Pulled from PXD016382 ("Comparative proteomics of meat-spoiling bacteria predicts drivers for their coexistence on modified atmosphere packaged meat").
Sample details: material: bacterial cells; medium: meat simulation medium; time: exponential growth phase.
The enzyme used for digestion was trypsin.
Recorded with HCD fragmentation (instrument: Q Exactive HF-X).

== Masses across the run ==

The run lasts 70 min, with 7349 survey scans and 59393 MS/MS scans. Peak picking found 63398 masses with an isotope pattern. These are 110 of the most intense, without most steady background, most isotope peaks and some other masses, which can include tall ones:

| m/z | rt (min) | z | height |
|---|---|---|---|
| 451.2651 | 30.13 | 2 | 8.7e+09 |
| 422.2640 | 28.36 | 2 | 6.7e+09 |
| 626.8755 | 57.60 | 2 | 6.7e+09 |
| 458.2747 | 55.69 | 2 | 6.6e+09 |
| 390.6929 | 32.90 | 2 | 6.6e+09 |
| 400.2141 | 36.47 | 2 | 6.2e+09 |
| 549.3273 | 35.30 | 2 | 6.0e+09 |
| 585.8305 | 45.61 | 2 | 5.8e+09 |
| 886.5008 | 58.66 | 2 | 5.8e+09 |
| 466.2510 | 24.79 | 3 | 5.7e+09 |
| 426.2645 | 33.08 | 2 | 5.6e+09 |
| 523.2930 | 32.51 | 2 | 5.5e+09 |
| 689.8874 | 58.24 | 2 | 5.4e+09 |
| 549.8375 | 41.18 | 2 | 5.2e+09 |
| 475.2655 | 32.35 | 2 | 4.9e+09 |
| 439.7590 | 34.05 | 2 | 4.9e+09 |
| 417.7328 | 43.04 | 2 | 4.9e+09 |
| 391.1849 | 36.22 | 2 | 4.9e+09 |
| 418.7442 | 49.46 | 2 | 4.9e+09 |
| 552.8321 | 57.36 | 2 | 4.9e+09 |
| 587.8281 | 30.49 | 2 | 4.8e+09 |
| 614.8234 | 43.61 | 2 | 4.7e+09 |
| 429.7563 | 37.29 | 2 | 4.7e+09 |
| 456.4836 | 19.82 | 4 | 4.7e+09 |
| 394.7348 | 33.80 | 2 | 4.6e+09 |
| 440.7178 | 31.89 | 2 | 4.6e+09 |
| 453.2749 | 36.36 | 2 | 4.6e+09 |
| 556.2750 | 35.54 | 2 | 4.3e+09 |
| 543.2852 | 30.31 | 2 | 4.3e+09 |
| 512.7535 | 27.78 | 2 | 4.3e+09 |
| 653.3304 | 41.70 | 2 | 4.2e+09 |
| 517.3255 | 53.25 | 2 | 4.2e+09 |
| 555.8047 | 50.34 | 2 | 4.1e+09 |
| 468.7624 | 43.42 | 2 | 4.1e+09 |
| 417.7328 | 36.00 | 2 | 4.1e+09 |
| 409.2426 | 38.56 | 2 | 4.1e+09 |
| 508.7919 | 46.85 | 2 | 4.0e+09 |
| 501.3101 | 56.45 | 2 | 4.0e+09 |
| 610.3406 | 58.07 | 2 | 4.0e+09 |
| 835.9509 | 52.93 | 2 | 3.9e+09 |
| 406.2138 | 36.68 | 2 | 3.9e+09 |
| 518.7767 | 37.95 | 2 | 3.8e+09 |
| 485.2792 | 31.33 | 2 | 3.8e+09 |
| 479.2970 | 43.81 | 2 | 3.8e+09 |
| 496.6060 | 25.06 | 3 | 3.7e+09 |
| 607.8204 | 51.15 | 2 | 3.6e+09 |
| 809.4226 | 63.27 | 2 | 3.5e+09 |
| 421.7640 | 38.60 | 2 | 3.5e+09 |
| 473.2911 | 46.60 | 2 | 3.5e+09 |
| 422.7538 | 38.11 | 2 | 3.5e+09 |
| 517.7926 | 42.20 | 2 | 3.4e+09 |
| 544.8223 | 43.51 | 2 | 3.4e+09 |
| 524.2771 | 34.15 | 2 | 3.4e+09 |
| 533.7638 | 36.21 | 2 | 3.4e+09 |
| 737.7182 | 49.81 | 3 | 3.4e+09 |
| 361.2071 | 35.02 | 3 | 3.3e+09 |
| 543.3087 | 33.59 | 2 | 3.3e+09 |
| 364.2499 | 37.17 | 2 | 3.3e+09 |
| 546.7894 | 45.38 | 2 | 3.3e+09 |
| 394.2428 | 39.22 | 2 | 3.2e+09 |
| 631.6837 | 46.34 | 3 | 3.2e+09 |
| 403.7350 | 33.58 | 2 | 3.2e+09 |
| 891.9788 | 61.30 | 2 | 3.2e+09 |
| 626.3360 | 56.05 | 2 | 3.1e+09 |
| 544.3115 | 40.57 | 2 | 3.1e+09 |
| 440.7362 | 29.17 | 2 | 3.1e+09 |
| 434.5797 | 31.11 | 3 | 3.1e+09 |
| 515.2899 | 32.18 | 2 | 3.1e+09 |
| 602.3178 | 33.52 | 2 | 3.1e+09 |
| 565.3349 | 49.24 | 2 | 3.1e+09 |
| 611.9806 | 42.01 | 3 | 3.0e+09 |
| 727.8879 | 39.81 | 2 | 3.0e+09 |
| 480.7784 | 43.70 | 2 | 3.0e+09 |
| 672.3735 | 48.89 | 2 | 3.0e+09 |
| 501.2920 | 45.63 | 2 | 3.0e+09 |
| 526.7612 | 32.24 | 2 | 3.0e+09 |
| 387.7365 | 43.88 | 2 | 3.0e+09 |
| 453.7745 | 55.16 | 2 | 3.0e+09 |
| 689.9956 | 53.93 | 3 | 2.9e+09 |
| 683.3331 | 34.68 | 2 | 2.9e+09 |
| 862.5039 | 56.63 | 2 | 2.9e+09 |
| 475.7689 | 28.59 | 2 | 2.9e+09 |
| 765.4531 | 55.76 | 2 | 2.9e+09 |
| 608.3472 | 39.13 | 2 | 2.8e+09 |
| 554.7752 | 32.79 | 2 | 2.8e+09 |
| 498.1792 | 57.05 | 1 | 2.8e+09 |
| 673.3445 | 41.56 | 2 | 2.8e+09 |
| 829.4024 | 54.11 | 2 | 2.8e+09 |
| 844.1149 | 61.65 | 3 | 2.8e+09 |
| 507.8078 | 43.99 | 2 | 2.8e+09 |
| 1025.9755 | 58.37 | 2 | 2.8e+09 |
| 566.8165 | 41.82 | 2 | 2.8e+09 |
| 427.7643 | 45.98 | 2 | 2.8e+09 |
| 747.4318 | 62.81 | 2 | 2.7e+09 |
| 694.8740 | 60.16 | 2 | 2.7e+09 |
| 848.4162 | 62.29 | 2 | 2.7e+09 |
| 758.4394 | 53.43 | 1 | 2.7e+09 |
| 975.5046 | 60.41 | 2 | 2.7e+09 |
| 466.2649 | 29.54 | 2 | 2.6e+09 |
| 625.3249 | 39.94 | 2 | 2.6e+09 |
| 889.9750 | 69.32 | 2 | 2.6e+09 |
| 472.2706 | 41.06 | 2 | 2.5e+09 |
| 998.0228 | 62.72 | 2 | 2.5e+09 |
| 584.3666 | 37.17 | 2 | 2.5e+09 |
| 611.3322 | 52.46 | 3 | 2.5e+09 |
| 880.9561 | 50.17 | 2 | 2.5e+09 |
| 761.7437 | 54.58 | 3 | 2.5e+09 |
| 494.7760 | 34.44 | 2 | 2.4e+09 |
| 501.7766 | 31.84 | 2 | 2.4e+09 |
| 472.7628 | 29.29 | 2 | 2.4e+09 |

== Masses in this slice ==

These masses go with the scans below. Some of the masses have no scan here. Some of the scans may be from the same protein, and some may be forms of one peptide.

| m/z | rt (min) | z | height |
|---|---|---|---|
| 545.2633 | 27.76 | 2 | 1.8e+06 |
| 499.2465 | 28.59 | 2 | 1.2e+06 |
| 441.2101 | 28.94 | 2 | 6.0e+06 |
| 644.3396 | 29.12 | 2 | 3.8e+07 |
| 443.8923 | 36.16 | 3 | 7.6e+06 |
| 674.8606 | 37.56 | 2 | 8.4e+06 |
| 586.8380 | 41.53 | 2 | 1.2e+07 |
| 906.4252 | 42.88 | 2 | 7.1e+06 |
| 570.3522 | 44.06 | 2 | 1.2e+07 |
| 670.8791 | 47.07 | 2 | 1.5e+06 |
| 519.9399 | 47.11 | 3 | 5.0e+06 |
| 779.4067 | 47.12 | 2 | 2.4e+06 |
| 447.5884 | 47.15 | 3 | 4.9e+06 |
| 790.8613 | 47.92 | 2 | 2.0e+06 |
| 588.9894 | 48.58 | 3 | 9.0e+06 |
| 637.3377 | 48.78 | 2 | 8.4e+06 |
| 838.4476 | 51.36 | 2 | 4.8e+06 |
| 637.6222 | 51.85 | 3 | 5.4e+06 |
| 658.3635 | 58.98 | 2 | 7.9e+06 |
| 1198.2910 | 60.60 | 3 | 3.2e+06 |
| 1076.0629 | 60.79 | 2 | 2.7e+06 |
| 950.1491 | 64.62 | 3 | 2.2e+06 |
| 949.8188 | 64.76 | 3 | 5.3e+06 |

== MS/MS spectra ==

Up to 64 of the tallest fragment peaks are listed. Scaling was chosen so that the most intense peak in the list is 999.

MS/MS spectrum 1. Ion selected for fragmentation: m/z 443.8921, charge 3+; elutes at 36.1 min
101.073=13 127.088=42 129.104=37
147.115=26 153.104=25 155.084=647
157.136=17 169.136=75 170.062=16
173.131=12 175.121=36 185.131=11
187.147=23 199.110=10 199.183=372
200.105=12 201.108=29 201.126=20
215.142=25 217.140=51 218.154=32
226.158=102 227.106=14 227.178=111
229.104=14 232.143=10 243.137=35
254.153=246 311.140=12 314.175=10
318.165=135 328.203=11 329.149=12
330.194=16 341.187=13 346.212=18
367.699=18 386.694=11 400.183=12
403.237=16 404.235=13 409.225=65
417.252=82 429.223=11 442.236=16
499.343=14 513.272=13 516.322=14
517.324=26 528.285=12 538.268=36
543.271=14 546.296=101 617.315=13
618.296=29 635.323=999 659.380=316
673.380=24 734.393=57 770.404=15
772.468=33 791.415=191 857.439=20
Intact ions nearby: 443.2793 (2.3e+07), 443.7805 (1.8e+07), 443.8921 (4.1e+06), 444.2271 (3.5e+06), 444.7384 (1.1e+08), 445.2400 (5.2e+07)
Candidate peptides:
1. IMPMSPNHFQK (confidence 90%)
Annotated peaks:
a2: 217.140
y1-18: 129.104
y1: 147.115
y7: 857.439
y6: 770.404
y9^2: 543.271
imm(Q): 101.073
y3-18: 404.235
y7^2: 429.223

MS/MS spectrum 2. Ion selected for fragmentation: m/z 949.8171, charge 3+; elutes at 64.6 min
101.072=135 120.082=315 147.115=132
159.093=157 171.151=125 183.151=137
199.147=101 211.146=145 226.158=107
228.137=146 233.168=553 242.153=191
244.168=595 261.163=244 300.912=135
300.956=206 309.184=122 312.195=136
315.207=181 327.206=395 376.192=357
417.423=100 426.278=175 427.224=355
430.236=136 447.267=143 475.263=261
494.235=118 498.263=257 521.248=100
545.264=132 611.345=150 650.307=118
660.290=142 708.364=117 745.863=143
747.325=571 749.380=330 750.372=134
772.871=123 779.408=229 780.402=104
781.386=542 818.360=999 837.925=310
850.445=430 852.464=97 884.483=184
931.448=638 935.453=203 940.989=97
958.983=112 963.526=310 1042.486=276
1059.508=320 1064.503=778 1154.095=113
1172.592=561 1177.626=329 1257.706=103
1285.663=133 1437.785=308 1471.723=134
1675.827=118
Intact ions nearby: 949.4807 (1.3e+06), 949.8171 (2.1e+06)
Candidate peptides:
1. ANAHAGQVWEPLTDAIIQIASDDDAPK isolated at M+1 (confidence 99%)
Annotated peaks:
y8: 818.360
b10: 1064.503
y9: 931.448
y2: 244.168
y7: 747.325
y11: 1172.592
b15^2: 781.386
int PLTD: 427.224
b8: 749.380
y10: 1059.508
b16^2: 837.925
y10-17: 1042.486
int PLTDA: 498.263
b9: 935.453
int IQ: 242.153
y3: 315.207
int AIIQ: 426.278
imm(W): 159.093
int PLTDAI: 611.345
int QV: 228.137
int PL: 211.146
b14^2: 745.863
y6: 660.290
int PL-28: 183.151
int PLT: 312.195
y4: 430.236
imm(Q): 101.072
y1: 147.115
y5: 545.264
b15-17^2: 772.871
b7: 650.307
y21-18^2: 1154.095
y2-18: 226.158
y10-18^2: 521.248

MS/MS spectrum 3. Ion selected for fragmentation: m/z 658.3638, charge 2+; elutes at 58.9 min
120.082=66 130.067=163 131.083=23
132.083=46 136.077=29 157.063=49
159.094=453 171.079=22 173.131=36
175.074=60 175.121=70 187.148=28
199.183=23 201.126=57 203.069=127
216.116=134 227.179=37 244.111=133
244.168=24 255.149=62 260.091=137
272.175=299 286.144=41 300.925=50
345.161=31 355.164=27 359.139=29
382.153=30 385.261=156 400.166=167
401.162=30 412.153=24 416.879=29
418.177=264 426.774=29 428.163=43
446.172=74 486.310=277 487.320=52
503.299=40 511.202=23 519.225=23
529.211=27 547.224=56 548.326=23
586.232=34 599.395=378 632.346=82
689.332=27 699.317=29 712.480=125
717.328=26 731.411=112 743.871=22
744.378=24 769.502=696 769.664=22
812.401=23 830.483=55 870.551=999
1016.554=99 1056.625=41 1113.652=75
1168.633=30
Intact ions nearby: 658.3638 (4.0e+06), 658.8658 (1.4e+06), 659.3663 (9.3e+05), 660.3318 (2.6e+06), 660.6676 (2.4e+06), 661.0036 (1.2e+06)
Candidate peptides:
1. SDGWTGLLTLPR (confidence 99%)
Annotated peaks:
y8: 870.551
y7: 769.502
imm(W): 159.094
y5: 599.395
y2: 272.175
y4: 486.310
a4: 418.177
y3: 385.261
b3: 260.091
int GW-28: 216.116
int GW: 244.111
b2: 203.069
y6: 712.480
y10: 1113.652
b4: 446.172
y1: 175.121
y2-17: 255.149
a2: 175.074
b5: 547.224
b4-18: 428.163
y9: 1056.625
int LL: 227.179
b6-18: 586.232
int GWT: 345.161
y8-18^2: 426.774
b7-18: 699.317
int DGW: 359.139
b5-18: 529.211
a7: 689.332
b7: 717.328
a5: 519.225
b8-18: 812.401
y10-18^2: 548.326
int LL-28: 199.183

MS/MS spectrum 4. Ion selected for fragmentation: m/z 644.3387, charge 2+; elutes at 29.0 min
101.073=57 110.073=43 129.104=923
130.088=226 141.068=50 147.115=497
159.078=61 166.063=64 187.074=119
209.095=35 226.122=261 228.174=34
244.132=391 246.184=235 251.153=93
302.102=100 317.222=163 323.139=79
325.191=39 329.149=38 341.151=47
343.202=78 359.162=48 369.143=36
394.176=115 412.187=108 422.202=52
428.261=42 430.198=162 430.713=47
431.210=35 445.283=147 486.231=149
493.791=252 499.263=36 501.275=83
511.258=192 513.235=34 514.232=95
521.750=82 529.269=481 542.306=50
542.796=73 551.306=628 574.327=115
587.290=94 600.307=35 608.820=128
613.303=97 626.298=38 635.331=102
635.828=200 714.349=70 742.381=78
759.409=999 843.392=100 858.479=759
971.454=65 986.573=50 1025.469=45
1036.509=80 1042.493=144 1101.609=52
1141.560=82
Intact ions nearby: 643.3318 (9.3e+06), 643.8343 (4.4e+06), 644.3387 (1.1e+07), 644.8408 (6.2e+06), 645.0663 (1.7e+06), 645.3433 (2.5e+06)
Candidate peptides: no peptide assigned

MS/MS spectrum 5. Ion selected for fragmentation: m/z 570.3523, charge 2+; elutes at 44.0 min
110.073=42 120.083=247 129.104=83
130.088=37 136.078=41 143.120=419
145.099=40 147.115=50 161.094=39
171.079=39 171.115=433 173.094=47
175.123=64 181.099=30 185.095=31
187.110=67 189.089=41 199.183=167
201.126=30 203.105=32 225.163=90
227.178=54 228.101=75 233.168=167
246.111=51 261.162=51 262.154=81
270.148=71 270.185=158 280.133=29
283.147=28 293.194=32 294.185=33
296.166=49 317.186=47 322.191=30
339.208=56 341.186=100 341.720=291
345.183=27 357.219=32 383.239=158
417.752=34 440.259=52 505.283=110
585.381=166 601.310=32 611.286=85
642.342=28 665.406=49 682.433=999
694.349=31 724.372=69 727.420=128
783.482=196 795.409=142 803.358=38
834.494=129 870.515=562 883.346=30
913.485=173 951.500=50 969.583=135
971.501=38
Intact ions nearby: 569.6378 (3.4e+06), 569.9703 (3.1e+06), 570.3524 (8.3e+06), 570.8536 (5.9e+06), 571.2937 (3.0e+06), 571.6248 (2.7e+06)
Candidate peptides:
1. GIVSTPPVITR (confidence 99%)
Annotated peaks:
y6: 682.433
y8: 870.515
b2: 171.115
a2: 143.120
y6^2: 341.720
y7: 783.482
y5: 585.381
b3: 270.185
y7-18^2: 383.239
y9: 969.583
int VS: 187.110
y1: 175.123
b4-18: 339.208
b5-18: 440.259
y6-17: 665.406
int TPP: 296.166
int ST: 189.089
int ST-18: 171.079
int ST-28: 161.094
int PPV: 294.185
b4: 357.219
y5^2: 293.194

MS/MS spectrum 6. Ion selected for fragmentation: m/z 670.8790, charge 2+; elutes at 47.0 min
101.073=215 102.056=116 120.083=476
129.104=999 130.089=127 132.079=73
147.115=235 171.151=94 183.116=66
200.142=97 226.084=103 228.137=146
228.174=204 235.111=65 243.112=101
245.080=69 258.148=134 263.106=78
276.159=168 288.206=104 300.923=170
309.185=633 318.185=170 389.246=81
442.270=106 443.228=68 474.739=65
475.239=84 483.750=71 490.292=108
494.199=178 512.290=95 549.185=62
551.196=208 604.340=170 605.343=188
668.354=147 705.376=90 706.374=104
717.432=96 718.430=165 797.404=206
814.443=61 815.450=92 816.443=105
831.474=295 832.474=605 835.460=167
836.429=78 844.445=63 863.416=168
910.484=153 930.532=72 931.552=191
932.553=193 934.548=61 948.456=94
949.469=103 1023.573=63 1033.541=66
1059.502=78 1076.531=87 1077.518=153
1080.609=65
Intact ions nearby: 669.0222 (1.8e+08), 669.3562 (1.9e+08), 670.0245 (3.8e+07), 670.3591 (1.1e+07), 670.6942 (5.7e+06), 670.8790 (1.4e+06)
Candidate peptides:
1. FGLLIEHENIR (confidence 90%)
Annotated peaks:
imm(F): 120.083
y6: 797.404
b3: 318.185
y7: 910.484
y5: 668.354
imm(E): 102.056
y2: 288.206
y8^2: 512.290
y8: 1023.573

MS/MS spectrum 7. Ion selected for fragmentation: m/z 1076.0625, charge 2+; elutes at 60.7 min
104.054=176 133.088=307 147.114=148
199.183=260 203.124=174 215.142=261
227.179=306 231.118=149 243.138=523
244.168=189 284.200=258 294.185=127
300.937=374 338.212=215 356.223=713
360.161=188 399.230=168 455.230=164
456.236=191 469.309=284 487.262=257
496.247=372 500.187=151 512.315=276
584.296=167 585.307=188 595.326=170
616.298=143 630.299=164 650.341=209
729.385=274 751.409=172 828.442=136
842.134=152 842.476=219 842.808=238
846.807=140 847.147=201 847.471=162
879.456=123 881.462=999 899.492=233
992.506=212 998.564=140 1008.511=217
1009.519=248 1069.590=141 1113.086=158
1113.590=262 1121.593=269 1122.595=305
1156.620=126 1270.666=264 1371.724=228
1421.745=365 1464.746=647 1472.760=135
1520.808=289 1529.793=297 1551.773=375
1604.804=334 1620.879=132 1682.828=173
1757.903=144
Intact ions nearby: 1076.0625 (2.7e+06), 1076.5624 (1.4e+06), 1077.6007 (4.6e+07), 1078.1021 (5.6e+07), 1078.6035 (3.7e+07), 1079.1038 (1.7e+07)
Candidate peptides:
1. EILLMSPMNIQPQAYQFK (confidence 99%)
Annotated peaks:
y7: 881.462
b3: 356.223
y12: 1464.746
b2: 243.138
y13: 1551.773
y9: 1122.595
b4: 469.309
b11: 1270.666
a2: 215.142
y8: 1009.519
b3-18: 338.212
y8-17: 992.506
int PMNI: 456.236
y4: 585.307
imm(M): 104.054
y14: 1682.828
int PMNIQ: 584.296
y1: 147.114
y2: 294.185

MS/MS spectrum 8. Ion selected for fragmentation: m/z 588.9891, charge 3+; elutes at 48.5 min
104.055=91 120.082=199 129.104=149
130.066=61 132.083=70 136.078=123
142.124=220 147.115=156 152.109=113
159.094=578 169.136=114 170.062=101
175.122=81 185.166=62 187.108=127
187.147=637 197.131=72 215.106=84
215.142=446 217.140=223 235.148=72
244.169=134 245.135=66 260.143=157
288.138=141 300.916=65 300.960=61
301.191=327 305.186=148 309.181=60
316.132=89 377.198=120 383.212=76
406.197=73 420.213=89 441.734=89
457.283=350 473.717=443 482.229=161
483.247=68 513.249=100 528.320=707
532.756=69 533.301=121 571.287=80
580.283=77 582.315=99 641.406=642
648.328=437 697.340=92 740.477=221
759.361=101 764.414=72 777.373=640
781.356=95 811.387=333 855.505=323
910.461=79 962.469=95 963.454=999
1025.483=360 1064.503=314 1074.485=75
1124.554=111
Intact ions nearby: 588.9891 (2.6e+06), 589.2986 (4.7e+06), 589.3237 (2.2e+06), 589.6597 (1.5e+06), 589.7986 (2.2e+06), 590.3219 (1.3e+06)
Candidate peptides:
1. MITHVDNVDVLAGVGPK (confidence 99%)
Annotated peaks:
y6: 528.320
y7: 641.406
b9: 1025.483
y5: 457.283
b7: 811.387
y3: 301.191
y9: 855.505
a2: 217.140
y8: 740.477
y1: 147.115
y1-18: 129.104
y2: 244.169
b10: 1124.554
b9^2: 513.249
b5: 582.315
b6: 697.340
imm(M): 104.055
b8: 910.461
b7^2: 406.197
b4: 483.247
b2: 245.135

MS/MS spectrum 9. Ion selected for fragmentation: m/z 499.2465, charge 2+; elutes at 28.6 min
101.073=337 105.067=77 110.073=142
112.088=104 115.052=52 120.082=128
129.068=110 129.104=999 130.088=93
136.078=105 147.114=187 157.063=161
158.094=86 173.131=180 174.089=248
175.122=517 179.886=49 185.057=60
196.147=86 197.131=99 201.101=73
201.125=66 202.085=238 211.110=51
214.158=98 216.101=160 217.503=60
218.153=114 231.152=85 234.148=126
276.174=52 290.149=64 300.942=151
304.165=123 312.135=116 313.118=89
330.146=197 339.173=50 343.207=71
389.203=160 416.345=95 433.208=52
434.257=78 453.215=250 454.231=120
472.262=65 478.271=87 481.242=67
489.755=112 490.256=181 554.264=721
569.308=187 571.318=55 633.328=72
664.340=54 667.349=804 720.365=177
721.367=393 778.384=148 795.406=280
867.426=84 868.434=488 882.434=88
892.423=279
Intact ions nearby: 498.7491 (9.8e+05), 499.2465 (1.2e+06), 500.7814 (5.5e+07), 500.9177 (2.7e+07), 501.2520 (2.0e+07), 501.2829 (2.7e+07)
Candidate peptides:
1. NSQLTYDR isolated at M+1 (confidence 99%)
Annotated peaks:
y5: 667.349
y4: 554.264
y1: 175.122
imm(Q): 101.073
y6: 795.406
y3: 453.215
a2: 174.089
b2: 202.085
b3: 330.146
y6-18^2: 389.203
y6-17: 778.384
b3-18: 312.135
imm(Y): 136.078
imm(R-17): 112.088
b3-17: 313.118
y7: 882.434
y1-17: 158.094
y2: 290.149
b2-17: 185.057
y7-17^2: 433.208

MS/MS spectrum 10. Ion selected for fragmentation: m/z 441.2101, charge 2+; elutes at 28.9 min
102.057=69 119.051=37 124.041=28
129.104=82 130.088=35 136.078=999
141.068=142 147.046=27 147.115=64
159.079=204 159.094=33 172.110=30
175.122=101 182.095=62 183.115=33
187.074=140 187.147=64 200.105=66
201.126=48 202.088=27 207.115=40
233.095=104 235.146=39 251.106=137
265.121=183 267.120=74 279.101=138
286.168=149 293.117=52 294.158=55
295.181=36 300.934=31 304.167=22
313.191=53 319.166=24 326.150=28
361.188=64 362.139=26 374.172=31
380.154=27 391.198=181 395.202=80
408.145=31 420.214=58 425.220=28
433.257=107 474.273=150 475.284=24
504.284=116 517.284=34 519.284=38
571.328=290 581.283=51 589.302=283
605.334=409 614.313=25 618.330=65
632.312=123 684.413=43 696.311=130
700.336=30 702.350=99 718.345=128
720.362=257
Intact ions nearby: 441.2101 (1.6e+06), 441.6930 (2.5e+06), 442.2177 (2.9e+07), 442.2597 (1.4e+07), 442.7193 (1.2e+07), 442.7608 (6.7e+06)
Candidate peptides:
1. YEDLGER (confidence 99%)
Annotated peaks:
imm(Y): 136.078
y5: 589.302
a2: 265.121
y4: 474.273
y6: 718.345
y1: 175.122
imm(E): 102.057
y3: 361.188
b2: 293.117
b3: 408.145
y6-18: 700.336
a3: 380.154
y2: 304.167

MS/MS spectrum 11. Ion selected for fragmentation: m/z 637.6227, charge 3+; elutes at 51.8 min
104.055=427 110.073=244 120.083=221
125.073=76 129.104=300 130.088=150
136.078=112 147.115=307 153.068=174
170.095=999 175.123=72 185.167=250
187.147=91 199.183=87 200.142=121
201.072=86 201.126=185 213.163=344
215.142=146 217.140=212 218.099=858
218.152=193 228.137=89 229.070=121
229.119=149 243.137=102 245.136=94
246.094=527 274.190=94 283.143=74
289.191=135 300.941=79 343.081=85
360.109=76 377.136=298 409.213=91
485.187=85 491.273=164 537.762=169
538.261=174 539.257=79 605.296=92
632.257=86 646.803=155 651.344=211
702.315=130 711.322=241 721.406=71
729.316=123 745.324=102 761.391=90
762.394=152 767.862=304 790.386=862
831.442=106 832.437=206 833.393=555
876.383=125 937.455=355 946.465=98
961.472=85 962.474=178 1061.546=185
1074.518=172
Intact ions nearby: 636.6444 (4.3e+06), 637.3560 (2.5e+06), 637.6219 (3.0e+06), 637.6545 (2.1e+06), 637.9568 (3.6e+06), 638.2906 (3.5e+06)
Candidate peptides:
1. NMMIESMHFPSDMAAAK (confidence 99%)
Annotated peaks:
y8: 790.386
a2: 218.099
y15^2: 833.393
b2: 246.094
imm(M): 104.055
y9: 937.455
y1: 147.115
y14^2: 767.862
y1-18: 129.104
b3: 377.136
imm(H): 110.073
y13^2: 711.322
imm(F): 120.083
int MI-28: 217.140
y2: 218.152
y2-17: 201.126
y10^2+i: 538.261
y10: 1074.518
y10^2: 537.762
y5: 491.273
y12^2: 646.803
y1-17: 130.088
int IE-28: 215.142
y3: 289.191
y13-18^2: 702.315
y2-18: 200.142
b2-17: 229.070
int IE: 243.137
int MI: 245.136
int ESMH: 485.187
b3-17: 360.109

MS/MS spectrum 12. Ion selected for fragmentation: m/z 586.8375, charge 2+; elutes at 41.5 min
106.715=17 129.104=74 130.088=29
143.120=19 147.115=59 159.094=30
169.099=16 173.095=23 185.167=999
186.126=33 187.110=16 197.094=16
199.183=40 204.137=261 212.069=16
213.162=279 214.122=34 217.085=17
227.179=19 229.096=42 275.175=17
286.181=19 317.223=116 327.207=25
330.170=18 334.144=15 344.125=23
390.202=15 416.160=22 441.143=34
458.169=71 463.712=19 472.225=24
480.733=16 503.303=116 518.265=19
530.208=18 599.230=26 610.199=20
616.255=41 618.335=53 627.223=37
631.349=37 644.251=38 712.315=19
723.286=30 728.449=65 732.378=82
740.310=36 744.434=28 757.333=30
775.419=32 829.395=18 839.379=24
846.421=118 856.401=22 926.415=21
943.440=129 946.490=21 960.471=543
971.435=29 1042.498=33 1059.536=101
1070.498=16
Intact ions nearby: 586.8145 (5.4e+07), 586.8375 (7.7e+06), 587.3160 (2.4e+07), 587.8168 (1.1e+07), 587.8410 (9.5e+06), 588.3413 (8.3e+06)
Candidate peptides:
1. VISEILQDQK (confidence 99%)
Annotated peaks:
a2: 185.167
b2: 213.162
y1-18: 129.104
y1: 147.115
y5: 631.349
y1-17: 130.088
y6: 744.434
y4: 518.265
int ISE: 330.170
y2: 275.175
y3: 390.202
Looks chimeric with: IVNNNDWLGK [z=2] - y2 204.137, y3 317.223, b3 327.207, y4 503.303, y5 618.335, y6 732.378, y7 846.421, b7 856.401, y8 960.471, y9 1059.536

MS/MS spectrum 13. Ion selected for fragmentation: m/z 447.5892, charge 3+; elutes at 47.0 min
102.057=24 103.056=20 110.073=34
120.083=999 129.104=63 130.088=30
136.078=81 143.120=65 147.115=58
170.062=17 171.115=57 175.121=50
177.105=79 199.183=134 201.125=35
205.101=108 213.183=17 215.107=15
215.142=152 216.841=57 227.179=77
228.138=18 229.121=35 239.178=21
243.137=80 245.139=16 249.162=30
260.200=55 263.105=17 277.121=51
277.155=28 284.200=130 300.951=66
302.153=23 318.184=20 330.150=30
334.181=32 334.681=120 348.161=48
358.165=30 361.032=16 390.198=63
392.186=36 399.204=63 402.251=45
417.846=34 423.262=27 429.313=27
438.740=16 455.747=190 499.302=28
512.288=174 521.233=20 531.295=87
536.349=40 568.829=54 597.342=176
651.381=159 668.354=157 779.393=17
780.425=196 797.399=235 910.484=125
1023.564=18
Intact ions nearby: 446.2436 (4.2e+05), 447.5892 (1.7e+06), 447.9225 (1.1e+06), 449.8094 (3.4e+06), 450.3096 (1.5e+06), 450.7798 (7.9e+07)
Same neutral mass as scan 6, at another charge and at about the same time. Shared peaks include that scan's b3, y5, y6, y7, y8 and y8^2.
Candidate peptides:
1. FGLLIEHENIR (confidence 99%)
Annotated peaks:
imm(F): 120.083
y6: 797.399
y7^2: 455.747
y10^2: 597.342
y8^2: 512.288
y5: 668.354
int IE-28: 215.142
int LL-28: 199.183
int GLL: 284.200
y7: 910.484
y5^2: 334.681
b2: 205.101
y4: 531.295
int IE: 243.137
a2: 177.105
int LL: 227.179
int GL-28: 143.120
y6^2: 399.204
y6-18^2: 390.198
int GL: 171.115
y9^2: 568.829
y1: 175.121
y3: 402.251
imm(H): 110.073
imm(E): 102.057
b3: 318.184
y8: 1023.564
int NI: 228.138
y6-18: 779.393

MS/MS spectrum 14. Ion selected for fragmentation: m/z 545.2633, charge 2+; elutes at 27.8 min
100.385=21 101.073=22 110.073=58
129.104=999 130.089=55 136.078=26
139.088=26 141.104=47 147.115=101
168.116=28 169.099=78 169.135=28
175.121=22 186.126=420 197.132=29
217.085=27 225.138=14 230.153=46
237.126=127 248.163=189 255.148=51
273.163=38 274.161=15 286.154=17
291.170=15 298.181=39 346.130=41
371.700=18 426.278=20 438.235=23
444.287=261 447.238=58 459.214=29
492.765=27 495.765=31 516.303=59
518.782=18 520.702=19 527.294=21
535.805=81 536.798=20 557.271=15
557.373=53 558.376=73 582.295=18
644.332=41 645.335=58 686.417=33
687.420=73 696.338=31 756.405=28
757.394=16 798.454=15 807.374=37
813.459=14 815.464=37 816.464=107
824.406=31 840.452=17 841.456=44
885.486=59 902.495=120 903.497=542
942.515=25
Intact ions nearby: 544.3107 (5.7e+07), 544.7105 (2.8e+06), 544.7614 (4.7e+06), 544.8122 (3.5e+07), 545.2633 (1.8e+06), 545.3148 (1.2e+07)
Candidate peptides:
1. TYQNSGFGSK isolated at M+1 (confidence 90%)
Annotated peaks:
y1-18: 129.104
a2: 237.126
y1: 147.115
y1-17: 130.089
y3-18: 273.163
y8-17: 807.374
y8: 824.406
y7: 696.338
imm(Y): 136.078
y4: 438.235
imm(Q): 101.073
y6: 582.295
y3: 291.170

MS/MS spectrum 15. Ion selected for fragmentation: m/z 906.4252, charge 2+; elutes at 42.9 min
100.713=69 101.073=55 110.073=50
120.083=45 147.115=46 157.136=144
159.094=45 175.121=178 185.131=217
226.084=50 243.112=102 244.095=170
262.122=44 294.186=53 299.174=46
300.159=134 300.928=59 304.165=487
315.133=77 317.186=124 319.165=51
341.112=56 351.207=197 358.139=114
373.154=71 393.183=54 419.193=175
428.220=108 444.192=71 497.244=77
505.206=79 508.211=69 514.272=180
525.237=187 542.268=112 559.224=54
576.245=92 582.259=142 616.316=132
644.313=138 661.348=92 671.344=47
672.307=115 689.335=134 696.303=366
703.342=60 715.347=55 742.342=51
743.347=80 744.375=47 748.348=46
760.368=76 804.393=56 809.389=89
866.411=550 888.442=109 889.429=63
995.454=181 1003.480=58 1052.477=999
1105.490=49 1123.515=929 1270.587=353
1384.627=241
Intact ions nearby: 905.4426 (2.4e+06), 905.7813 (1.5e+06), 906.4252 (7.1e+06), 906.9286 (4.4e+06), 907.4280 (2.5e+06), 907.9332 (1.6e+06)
Candidate peptides:
1. LADQNFAGEGINYDER (confidence 99%)
Annotated peaks:
y9: 1052.477
y10: 1123.515
y7: 866.411
y2: 304.165
y5: 696.303
y11: 1270.587
y12: 1384.627
b2: 185.131
b5-17: 525.237
y8: 995.454
a5: 514.272
y1: 175.121
y3: 419.193
int DQ: 244.095
a2: 157.136
y4: 582.259
b3: 300.159
b6: 689.335
b6-17: 672.307
int DQN: 358.139
b5: 542.268
b4: 428.220
int QN: 243.112
y6: 809.389
b7-17: 743.347
int ADQ: 315.133
b7: 760.368
imm(Q): 101.073
imm(F): 120.083
int NF: 262.122

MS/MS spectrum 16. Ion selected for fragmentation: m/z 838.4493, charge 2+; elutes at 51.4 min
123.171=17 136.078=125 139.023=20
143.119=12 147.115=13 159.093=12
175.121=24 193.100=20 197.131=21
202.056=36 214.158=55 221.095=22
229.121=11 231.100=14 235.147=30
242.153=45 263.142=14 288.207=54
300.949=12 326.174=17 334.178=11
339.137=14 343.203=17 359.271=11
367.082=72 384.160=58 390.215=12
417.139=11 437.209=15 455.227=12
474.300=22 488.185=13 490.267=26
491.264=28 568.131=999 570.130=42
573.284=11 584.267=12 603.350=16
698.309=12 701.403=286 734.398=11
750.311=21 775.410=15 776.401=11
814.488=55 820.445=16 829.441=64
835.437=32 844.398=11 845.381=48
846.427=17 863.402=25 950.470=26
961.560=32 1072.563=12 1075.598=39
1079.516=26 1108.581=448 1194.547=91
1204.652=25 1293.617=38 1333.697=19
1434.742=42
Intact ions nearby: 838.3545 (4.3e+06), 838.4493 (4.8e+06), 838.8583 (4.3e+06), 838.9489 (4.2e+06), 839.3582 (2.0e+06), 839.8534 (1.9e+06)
Candidate peptides:
1. QLTEENFIPITNTR (confidence 99%)
Annotated peaks:
y6: 701.403
prec-18^2: 829.441
y7: 814.488
a2: 214.158
b7-17: 845.381
b2: 242.153
y12: 1434.742
y9: 1075.598
y8: 961.560
y4: 491.264
y10: 1204.652
y1: 175.121
y11: 1333.697
b3: 343.203
b3-17: 326.174
y3: 390.215
b6-17: 698.309
b5-17: 584.267
b7-18: 844.398
Looks chimeric with: GYYVDEDTMISDIR [z=2] - b2 221.095, y2 288.207, b3 384.160, y4 490.267, y5 603.350, y6 734.398, y8 950.470, y9 1079.516, y10 1194.547, y11 1293.617

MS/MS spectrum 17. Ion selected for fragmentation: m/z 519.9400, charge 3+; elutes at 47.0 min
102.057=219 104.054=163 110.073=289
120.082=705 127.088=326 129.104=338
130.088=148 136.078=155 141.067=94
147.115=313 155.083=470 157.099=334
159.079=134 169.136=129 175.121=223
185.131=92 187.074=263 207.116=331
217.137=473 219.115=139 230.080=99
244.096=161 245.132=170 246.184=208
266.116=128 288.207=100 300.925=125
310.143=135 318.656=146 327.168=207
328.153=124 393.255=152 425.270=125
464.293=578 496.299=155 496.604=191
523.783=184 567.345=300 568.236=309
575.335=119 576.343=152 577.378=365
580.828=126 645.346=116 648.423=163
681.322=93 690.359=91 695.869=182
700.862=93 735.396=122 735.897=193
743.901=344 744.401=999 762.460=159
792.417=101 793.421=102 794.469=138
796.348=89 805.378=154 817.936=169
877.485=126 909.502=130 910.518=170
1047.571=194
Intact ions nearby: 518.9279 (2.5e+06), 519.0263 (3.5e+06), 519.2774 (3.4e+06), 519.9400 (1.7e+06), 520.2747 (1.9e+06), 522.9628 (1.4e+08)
Candidate peptides:
1. MGHNQLDNAIAFVK (confidence 99%)
Annotated peaks:
imm(F): 120.082
y4: 464.293
y5: 577.378
y1-18: 129.104
y1: 147.115
b5: 568.236
imm(H): 110.073
y2: 246.184
imm(M): 104.054
y7: 762.460
y3: 393.255
y1-17: 130.088
y8: 877.485
b6: 681.322
b7: 796.348
Looks chimeric with: VGEGPFPTELHDNIAAHIR [z=4] - b2 157.099, y1 175.121, y2 288.207, y3 425.270, y5 567.345, y7 794.469, y8 909.502

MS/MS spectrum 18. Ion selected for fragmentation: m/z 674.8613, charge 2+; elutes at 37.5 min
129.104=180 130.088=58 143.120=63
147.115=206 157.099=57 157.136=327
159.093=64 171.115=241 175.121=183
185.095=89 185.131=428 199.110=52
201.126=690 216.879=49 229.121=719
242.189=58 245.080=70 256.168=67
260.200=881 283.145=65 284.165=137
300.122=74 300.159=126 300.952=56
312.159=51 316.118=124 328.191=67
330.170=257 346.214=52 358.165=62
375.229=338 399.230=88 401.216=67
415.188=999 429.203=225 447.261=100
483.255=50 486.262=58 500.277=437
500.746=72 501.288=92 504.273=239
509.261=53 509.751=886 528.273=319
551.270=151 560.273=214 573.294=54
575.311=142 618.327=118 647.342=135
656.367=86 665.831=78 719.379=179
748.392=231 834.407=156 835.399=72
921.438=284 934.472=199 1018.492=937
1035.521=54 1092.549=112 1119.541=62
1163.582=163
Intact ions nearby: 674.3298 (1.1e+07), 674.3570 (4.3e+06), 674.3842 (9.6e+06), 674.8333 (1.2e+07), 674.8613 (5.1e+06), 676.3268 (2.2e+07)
Candidate peptides:
1. IAAGTWTAETAQK isolated at M+1 (confidence 99%)
Annotated peaks:
y9-17: 1018.492
y9-17^2: 509.751
b2: 185.131
a2: 157.136
y7: 748.392
y1: 147.115
y8: 934.472
y1-18: 129.104
y11: 1163.582
y6: 647.342
y10: 1092.549
y4: 447.261
b3: 256.168
imm(W): 159.093
y1-17: 130.088
y9: 1035.521
y11-18^2: 573.294
y9-18^2: 509.261
y3: 346.214

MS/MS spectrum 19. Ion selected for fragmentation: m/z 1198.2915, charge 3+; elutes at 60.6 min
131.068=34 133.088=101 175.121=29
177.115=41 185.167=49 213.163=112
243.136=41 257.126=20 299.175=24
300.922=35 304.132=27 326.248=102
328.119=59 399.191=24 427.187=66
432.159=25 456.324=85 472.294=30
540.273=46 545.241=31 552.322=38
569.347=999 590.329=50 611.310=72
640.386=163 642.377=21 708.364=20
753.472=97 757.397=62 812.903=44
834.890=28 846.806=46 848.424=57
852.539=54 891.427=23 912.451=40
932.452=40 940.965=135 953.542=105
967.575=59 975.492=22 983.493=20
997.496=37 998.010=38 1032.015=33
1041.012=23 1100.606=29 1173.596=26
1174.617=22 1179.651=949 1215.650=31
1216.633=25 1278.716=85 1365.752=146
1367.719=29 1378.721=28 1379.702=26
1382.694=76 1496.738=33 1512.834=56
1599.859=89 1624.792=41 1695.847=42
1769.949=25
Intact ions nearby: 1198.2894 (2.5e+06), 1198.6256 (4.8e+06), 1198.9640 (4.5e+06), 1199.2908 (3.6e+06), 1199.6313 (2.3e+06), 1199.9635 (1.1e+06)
Candidate peptides:
1. VIIMGQDPYHEVNQAQGLSFSVPDDVLAPPSLR (confidence 99%)
Annotated peaks:
y5: 569.347
y11: 1179.651
y6: 640.386
y13: 1365.752
b17^2: 940.965
b2: 213.163
b3: 326.248
y7: 753.472
y15: 1599.859
y12: 1278.716
b12: 1382.694
int PDDVLA: 611.310
int VPDD: 427.187
b7: 757.397
int PDD: 328.119
y9: 967.575
b15^2: 848.424
y14: 1512.834
y8: 852.539
y11^2: 590.329
a2: 185.167
int PDDVL: 540.273
b14^2: 812.903
b15: 1695.847
b14: 1624.792
b16^2: 912.451
b17-17^2: 932.452
y5-17: 552.322
b18^2: 997.496
b13: 1496.738
b19-18^2: 1032.015
y4: 472.294
y1: 175.121
int MGQD: 432.159
y17: 1769.949
int SVPD: 399.191
int QGL: 299.175
b19^2: 1041.012
b6: 642.377
int AQG: 257.126

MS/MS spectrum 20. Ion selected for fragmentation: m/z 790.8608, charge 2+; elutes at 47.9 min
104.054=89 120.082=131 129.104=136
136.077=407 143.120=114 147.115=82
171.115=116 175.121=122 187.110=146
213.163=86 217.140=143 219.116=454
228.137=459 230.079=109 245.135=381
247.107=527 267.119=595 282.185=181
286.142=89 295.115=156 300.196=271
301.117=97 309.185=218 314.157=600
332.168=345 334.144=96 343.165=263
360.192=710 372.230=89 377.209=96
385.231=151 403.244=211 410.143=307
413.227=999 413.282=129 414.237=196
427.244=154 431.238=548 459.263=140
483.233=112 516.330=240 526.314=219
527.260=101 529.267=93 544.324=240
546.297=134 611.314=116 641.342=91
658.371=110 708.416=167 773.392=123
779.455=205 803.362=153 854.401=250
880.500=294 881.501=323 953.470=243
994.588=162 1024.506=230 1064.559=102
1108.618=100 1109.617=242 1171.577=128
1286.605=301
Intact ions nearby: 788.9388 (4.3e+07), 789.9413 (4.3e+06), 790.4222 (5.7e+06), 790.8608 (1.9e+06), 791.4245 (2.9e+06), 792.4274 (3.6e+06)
Candidate peptides:
1. YMDFAVNEYATEK (confidence 99%)
Annotated peaks:
a2: 267.119
imm(Y): 136.077
b3: 410.143
y11: 1286.605
y7: 854.401
y8: 953.470
y9: 1024.506
b2: 295.115
y1-18: 129.104
imm(F): 120.082
y10: 1171.577
y5: 611.314
int DFA: 334.144
y3: 377.209
imm(M): 104.054
y1: 147.115
Looks chimeric with: VADGQDLTAGSIIYR [z=2] - b2 171.115, y1 175.121, b3 286.142, b4 343.165, y6 708.416, y7 779.455, y8 880.500, y10 1108.618

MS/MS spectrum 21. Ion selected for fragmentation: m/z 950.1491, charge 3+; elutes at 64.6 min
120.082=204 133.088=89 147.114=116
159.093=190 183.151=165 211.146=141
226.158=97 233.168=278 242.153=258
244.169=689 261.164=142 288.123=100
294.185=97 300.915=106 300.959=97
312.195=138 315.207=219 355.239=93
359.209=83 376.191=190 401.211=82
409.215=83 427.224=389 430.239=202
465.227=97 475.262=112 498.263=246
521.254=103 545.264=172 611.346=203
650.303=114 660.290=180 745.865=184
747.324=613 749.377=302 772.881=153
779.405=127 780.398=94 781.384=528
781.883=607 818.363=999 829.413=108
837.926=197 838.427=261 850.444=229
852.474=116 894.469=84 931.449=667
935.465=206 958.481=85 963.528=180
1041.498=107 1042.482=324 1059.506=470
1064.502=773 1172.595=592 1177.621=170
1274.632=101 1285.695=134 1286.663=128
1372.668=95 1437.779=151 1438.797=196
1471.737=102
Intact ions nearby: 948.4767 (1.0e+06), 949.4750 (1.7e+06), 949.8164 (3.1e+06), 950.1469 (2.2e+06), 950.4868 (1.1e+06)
Candidate peptides:
1. ANAHAGQVWEPLTDAIIQIASDDDAPK isolated at M+2 (confidence 99%)
Annotated peaks:
y8: 818.363
b10: 1064.502
y2: 244.169
y9: 931.449
y7: 747.324
b15^2+i: 781.883
y11: 1172.595
b15^2: 781.384
y10: 1059.506
int PLTD: 427.224
y10-17: 1042.482
b8: 749.377
b16^2+i: 838.427
int IQ: 242.153
int PLTDA: 498.263
y3: 315.207
b9: 935.465
int PLTDAI: 611.346
y4: 430.239
b16^2: 837.926
imm(W): 159.093
b14^2: 745.865
y6: 660.290
y5: 545.264
int PL-28: 183.151
int PL: 211.146
int PLT: 312.195
y24-18^2: 1286.663
y1: 147.114
b7: 650.303
b16-17^2: 829.413
y10-18: 1041.498
y10-18^2: 521.254
y14: 1471.737
b12: 1274.632
int TDA: 288.123
b5: 465.227
y2-18: 226.158
int PLT-18: 294.185
int IIQ: 355.239
b17^2: 894.469
int LTDA: 401.211

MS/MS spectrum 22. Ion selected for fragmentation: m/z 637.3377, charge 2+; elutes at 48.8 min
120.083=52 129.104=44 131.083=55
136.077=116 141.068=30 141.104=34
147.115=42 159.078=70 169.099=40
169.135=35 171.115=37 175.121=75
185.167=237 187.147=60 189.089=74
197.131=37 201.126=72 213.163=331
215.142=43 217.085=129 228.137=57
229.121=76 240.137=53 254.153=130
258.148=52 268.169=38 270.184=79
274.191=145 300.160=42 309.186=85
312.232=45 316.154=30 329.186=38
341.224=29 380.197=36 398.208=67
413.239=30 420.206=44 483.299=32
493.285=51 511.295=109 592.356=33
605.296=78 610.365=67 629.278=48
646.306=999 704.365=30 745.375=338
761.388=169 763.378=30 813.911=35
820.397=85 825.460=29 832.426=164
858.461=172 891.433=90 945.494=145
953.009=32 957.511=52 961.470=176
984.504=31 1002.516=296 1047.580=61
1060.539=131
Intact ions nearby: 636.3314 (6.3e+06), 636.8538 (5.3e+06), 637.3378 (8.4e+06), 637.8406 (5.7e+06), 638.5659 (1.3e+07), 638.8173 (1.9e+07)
Candidate peptides:
1. GTLGSLVPENMR (confidence 99%)
Annotated peaks:
y5: 646.306
y6: 745.375
y9: 1002.516
y7: 858.461
y8: 945.494
b3-18: 254.153
b6-18: 511.295
y1: 175.121
int SL: 201.126
b2: 159.078
b7-18: 610.365
b5-18: 398.208
int TL-28: 187.147
a2: 131.083
int LGS-18: 240.137
int LGS: 258.148
y5-17: 629.278
y3: 420.206
int TL: 215.142
b4: 329.186
int VP: 197.131
int LG: 171.115
int VP-28: 169.135
y9-18: 984.504
b2-18: 141.068
Looks chimeric with: VLVEAGVSEDVR [z=2] - b2 213.163, y2 274.191, b3 312.232, y5 605.296, y6 704.365, y7 761.388, y8 832.426, y9 961.470, y10 1060.539

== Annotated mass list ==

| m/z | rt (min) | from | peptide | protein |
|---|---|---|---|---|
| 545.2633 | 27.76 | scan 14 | TYQNSGFGSK isolated at M+1 | Acetyltransferase, GNAT family (A0ABM9UZW0) |
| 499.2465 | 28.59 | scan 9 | NSQLTYDR isolated at M+1 | Acetyltransferase, GNAT family (A0ABM9UZW0) |
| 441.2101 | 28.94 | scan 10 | YEDLGER | recG |
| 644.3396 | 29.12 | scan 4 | no label | - |
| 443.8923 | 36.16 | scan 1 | IMPMSPNHFQK | Acetyltransferase, GNAT family (A0ABM9UZW0) |
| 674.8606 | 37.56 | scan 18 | IAAGTWTAETAQK isolated at M+1 | Acetyltransferase, GNAT family (A0ABM9UZW0) |
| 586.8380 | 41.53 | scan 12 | VISEILQDQK | recG |
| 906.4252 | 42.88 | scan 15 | LADQNFAGEGINYDER | recG |
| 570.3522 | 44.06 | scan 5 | GIVSTPPVITR | recG |
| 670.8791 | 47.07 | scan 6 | FGLLIEHENIR | recG |
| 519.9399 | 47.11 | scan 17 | MGHNQLDNAIAFVK | recG |
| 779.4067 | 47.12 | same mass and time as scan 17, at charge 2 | MGHNQLDNAIAFVK | recG |
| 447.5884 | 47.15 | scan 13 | FGLLIEHENIR | recG |
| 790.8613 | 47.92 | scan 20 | YMDFAVNEYATEK | Acetyltransferase, GNAT family (A0ABM9UZW0) |
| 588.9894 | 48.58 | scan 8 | MITHVDNVDVLAGVGPK | recG |
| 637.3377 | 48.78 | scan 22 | GTLGSLVPENMR | recG |
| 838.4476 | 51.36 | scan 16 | QLTEENFIPITNTR | Sucrose-6-phosphate hydrolase (A0ABM9V9I8) |
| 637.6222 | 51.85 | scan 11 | NMMIESMHFPSDMAAAK | recG |
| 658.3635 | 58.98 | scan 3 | SDGWTGLLTLPR | Sucrose-6-phosphate hydrolase (A0ABM9V9I8) |
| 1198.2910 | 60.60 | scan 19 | VIIMGQDPYHEVNQAQGLSFSVPDDVLAPPSLR | ung |
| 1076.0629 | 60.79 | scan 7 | EILLMSPMNIQPQAYQFK | Sucrose-6-phosphate hydrolase (A0ABM9V9I8) |
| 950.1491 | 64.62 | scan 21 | ANAHAGQVWEPLTDAIIQIASDDDAPK isolated at M+2 | ung |
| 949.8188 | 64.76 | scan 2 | ANAHAGQVWEPLTDAIIQIASDDDAPK isolated at M+1 | ung |

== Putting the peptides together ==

- Scans 1, 9, 14, 18 and 20: 5 peptides of Acetyltransferase, GNAT family (C122C_1151, A0ABM9UZW0). These scans cover residues 4-48 and 96-105 of its 153 residues.
- Scans 2, 19 and 21: 2 peptides of Uracil-DNA glycosylase (ung, A0ABP2AZ73). These scans cover residues 58-90 and 130-156 of its 219 residues.
- Scans 3, 7 and 16: 3 peptides of Sucrose-6-phosphate hydrolase (C122C_0056, A0ABM9V9I8). These scans cover residues 4-17, 225-242 and 305-316 of its 474 residues.
- Scans 5, 6, 8, 10, 11, 12, 13, 15, 17 and 22: 9 peptides of ATP-dependent DNA helicase RecG (recG, A0A9Q3T037). These scans cover residues 1-17, 41-47, 62-72, 81-91, 164-175, 184-200, 223-238, 258-267 and 443-456 of its 676 residues.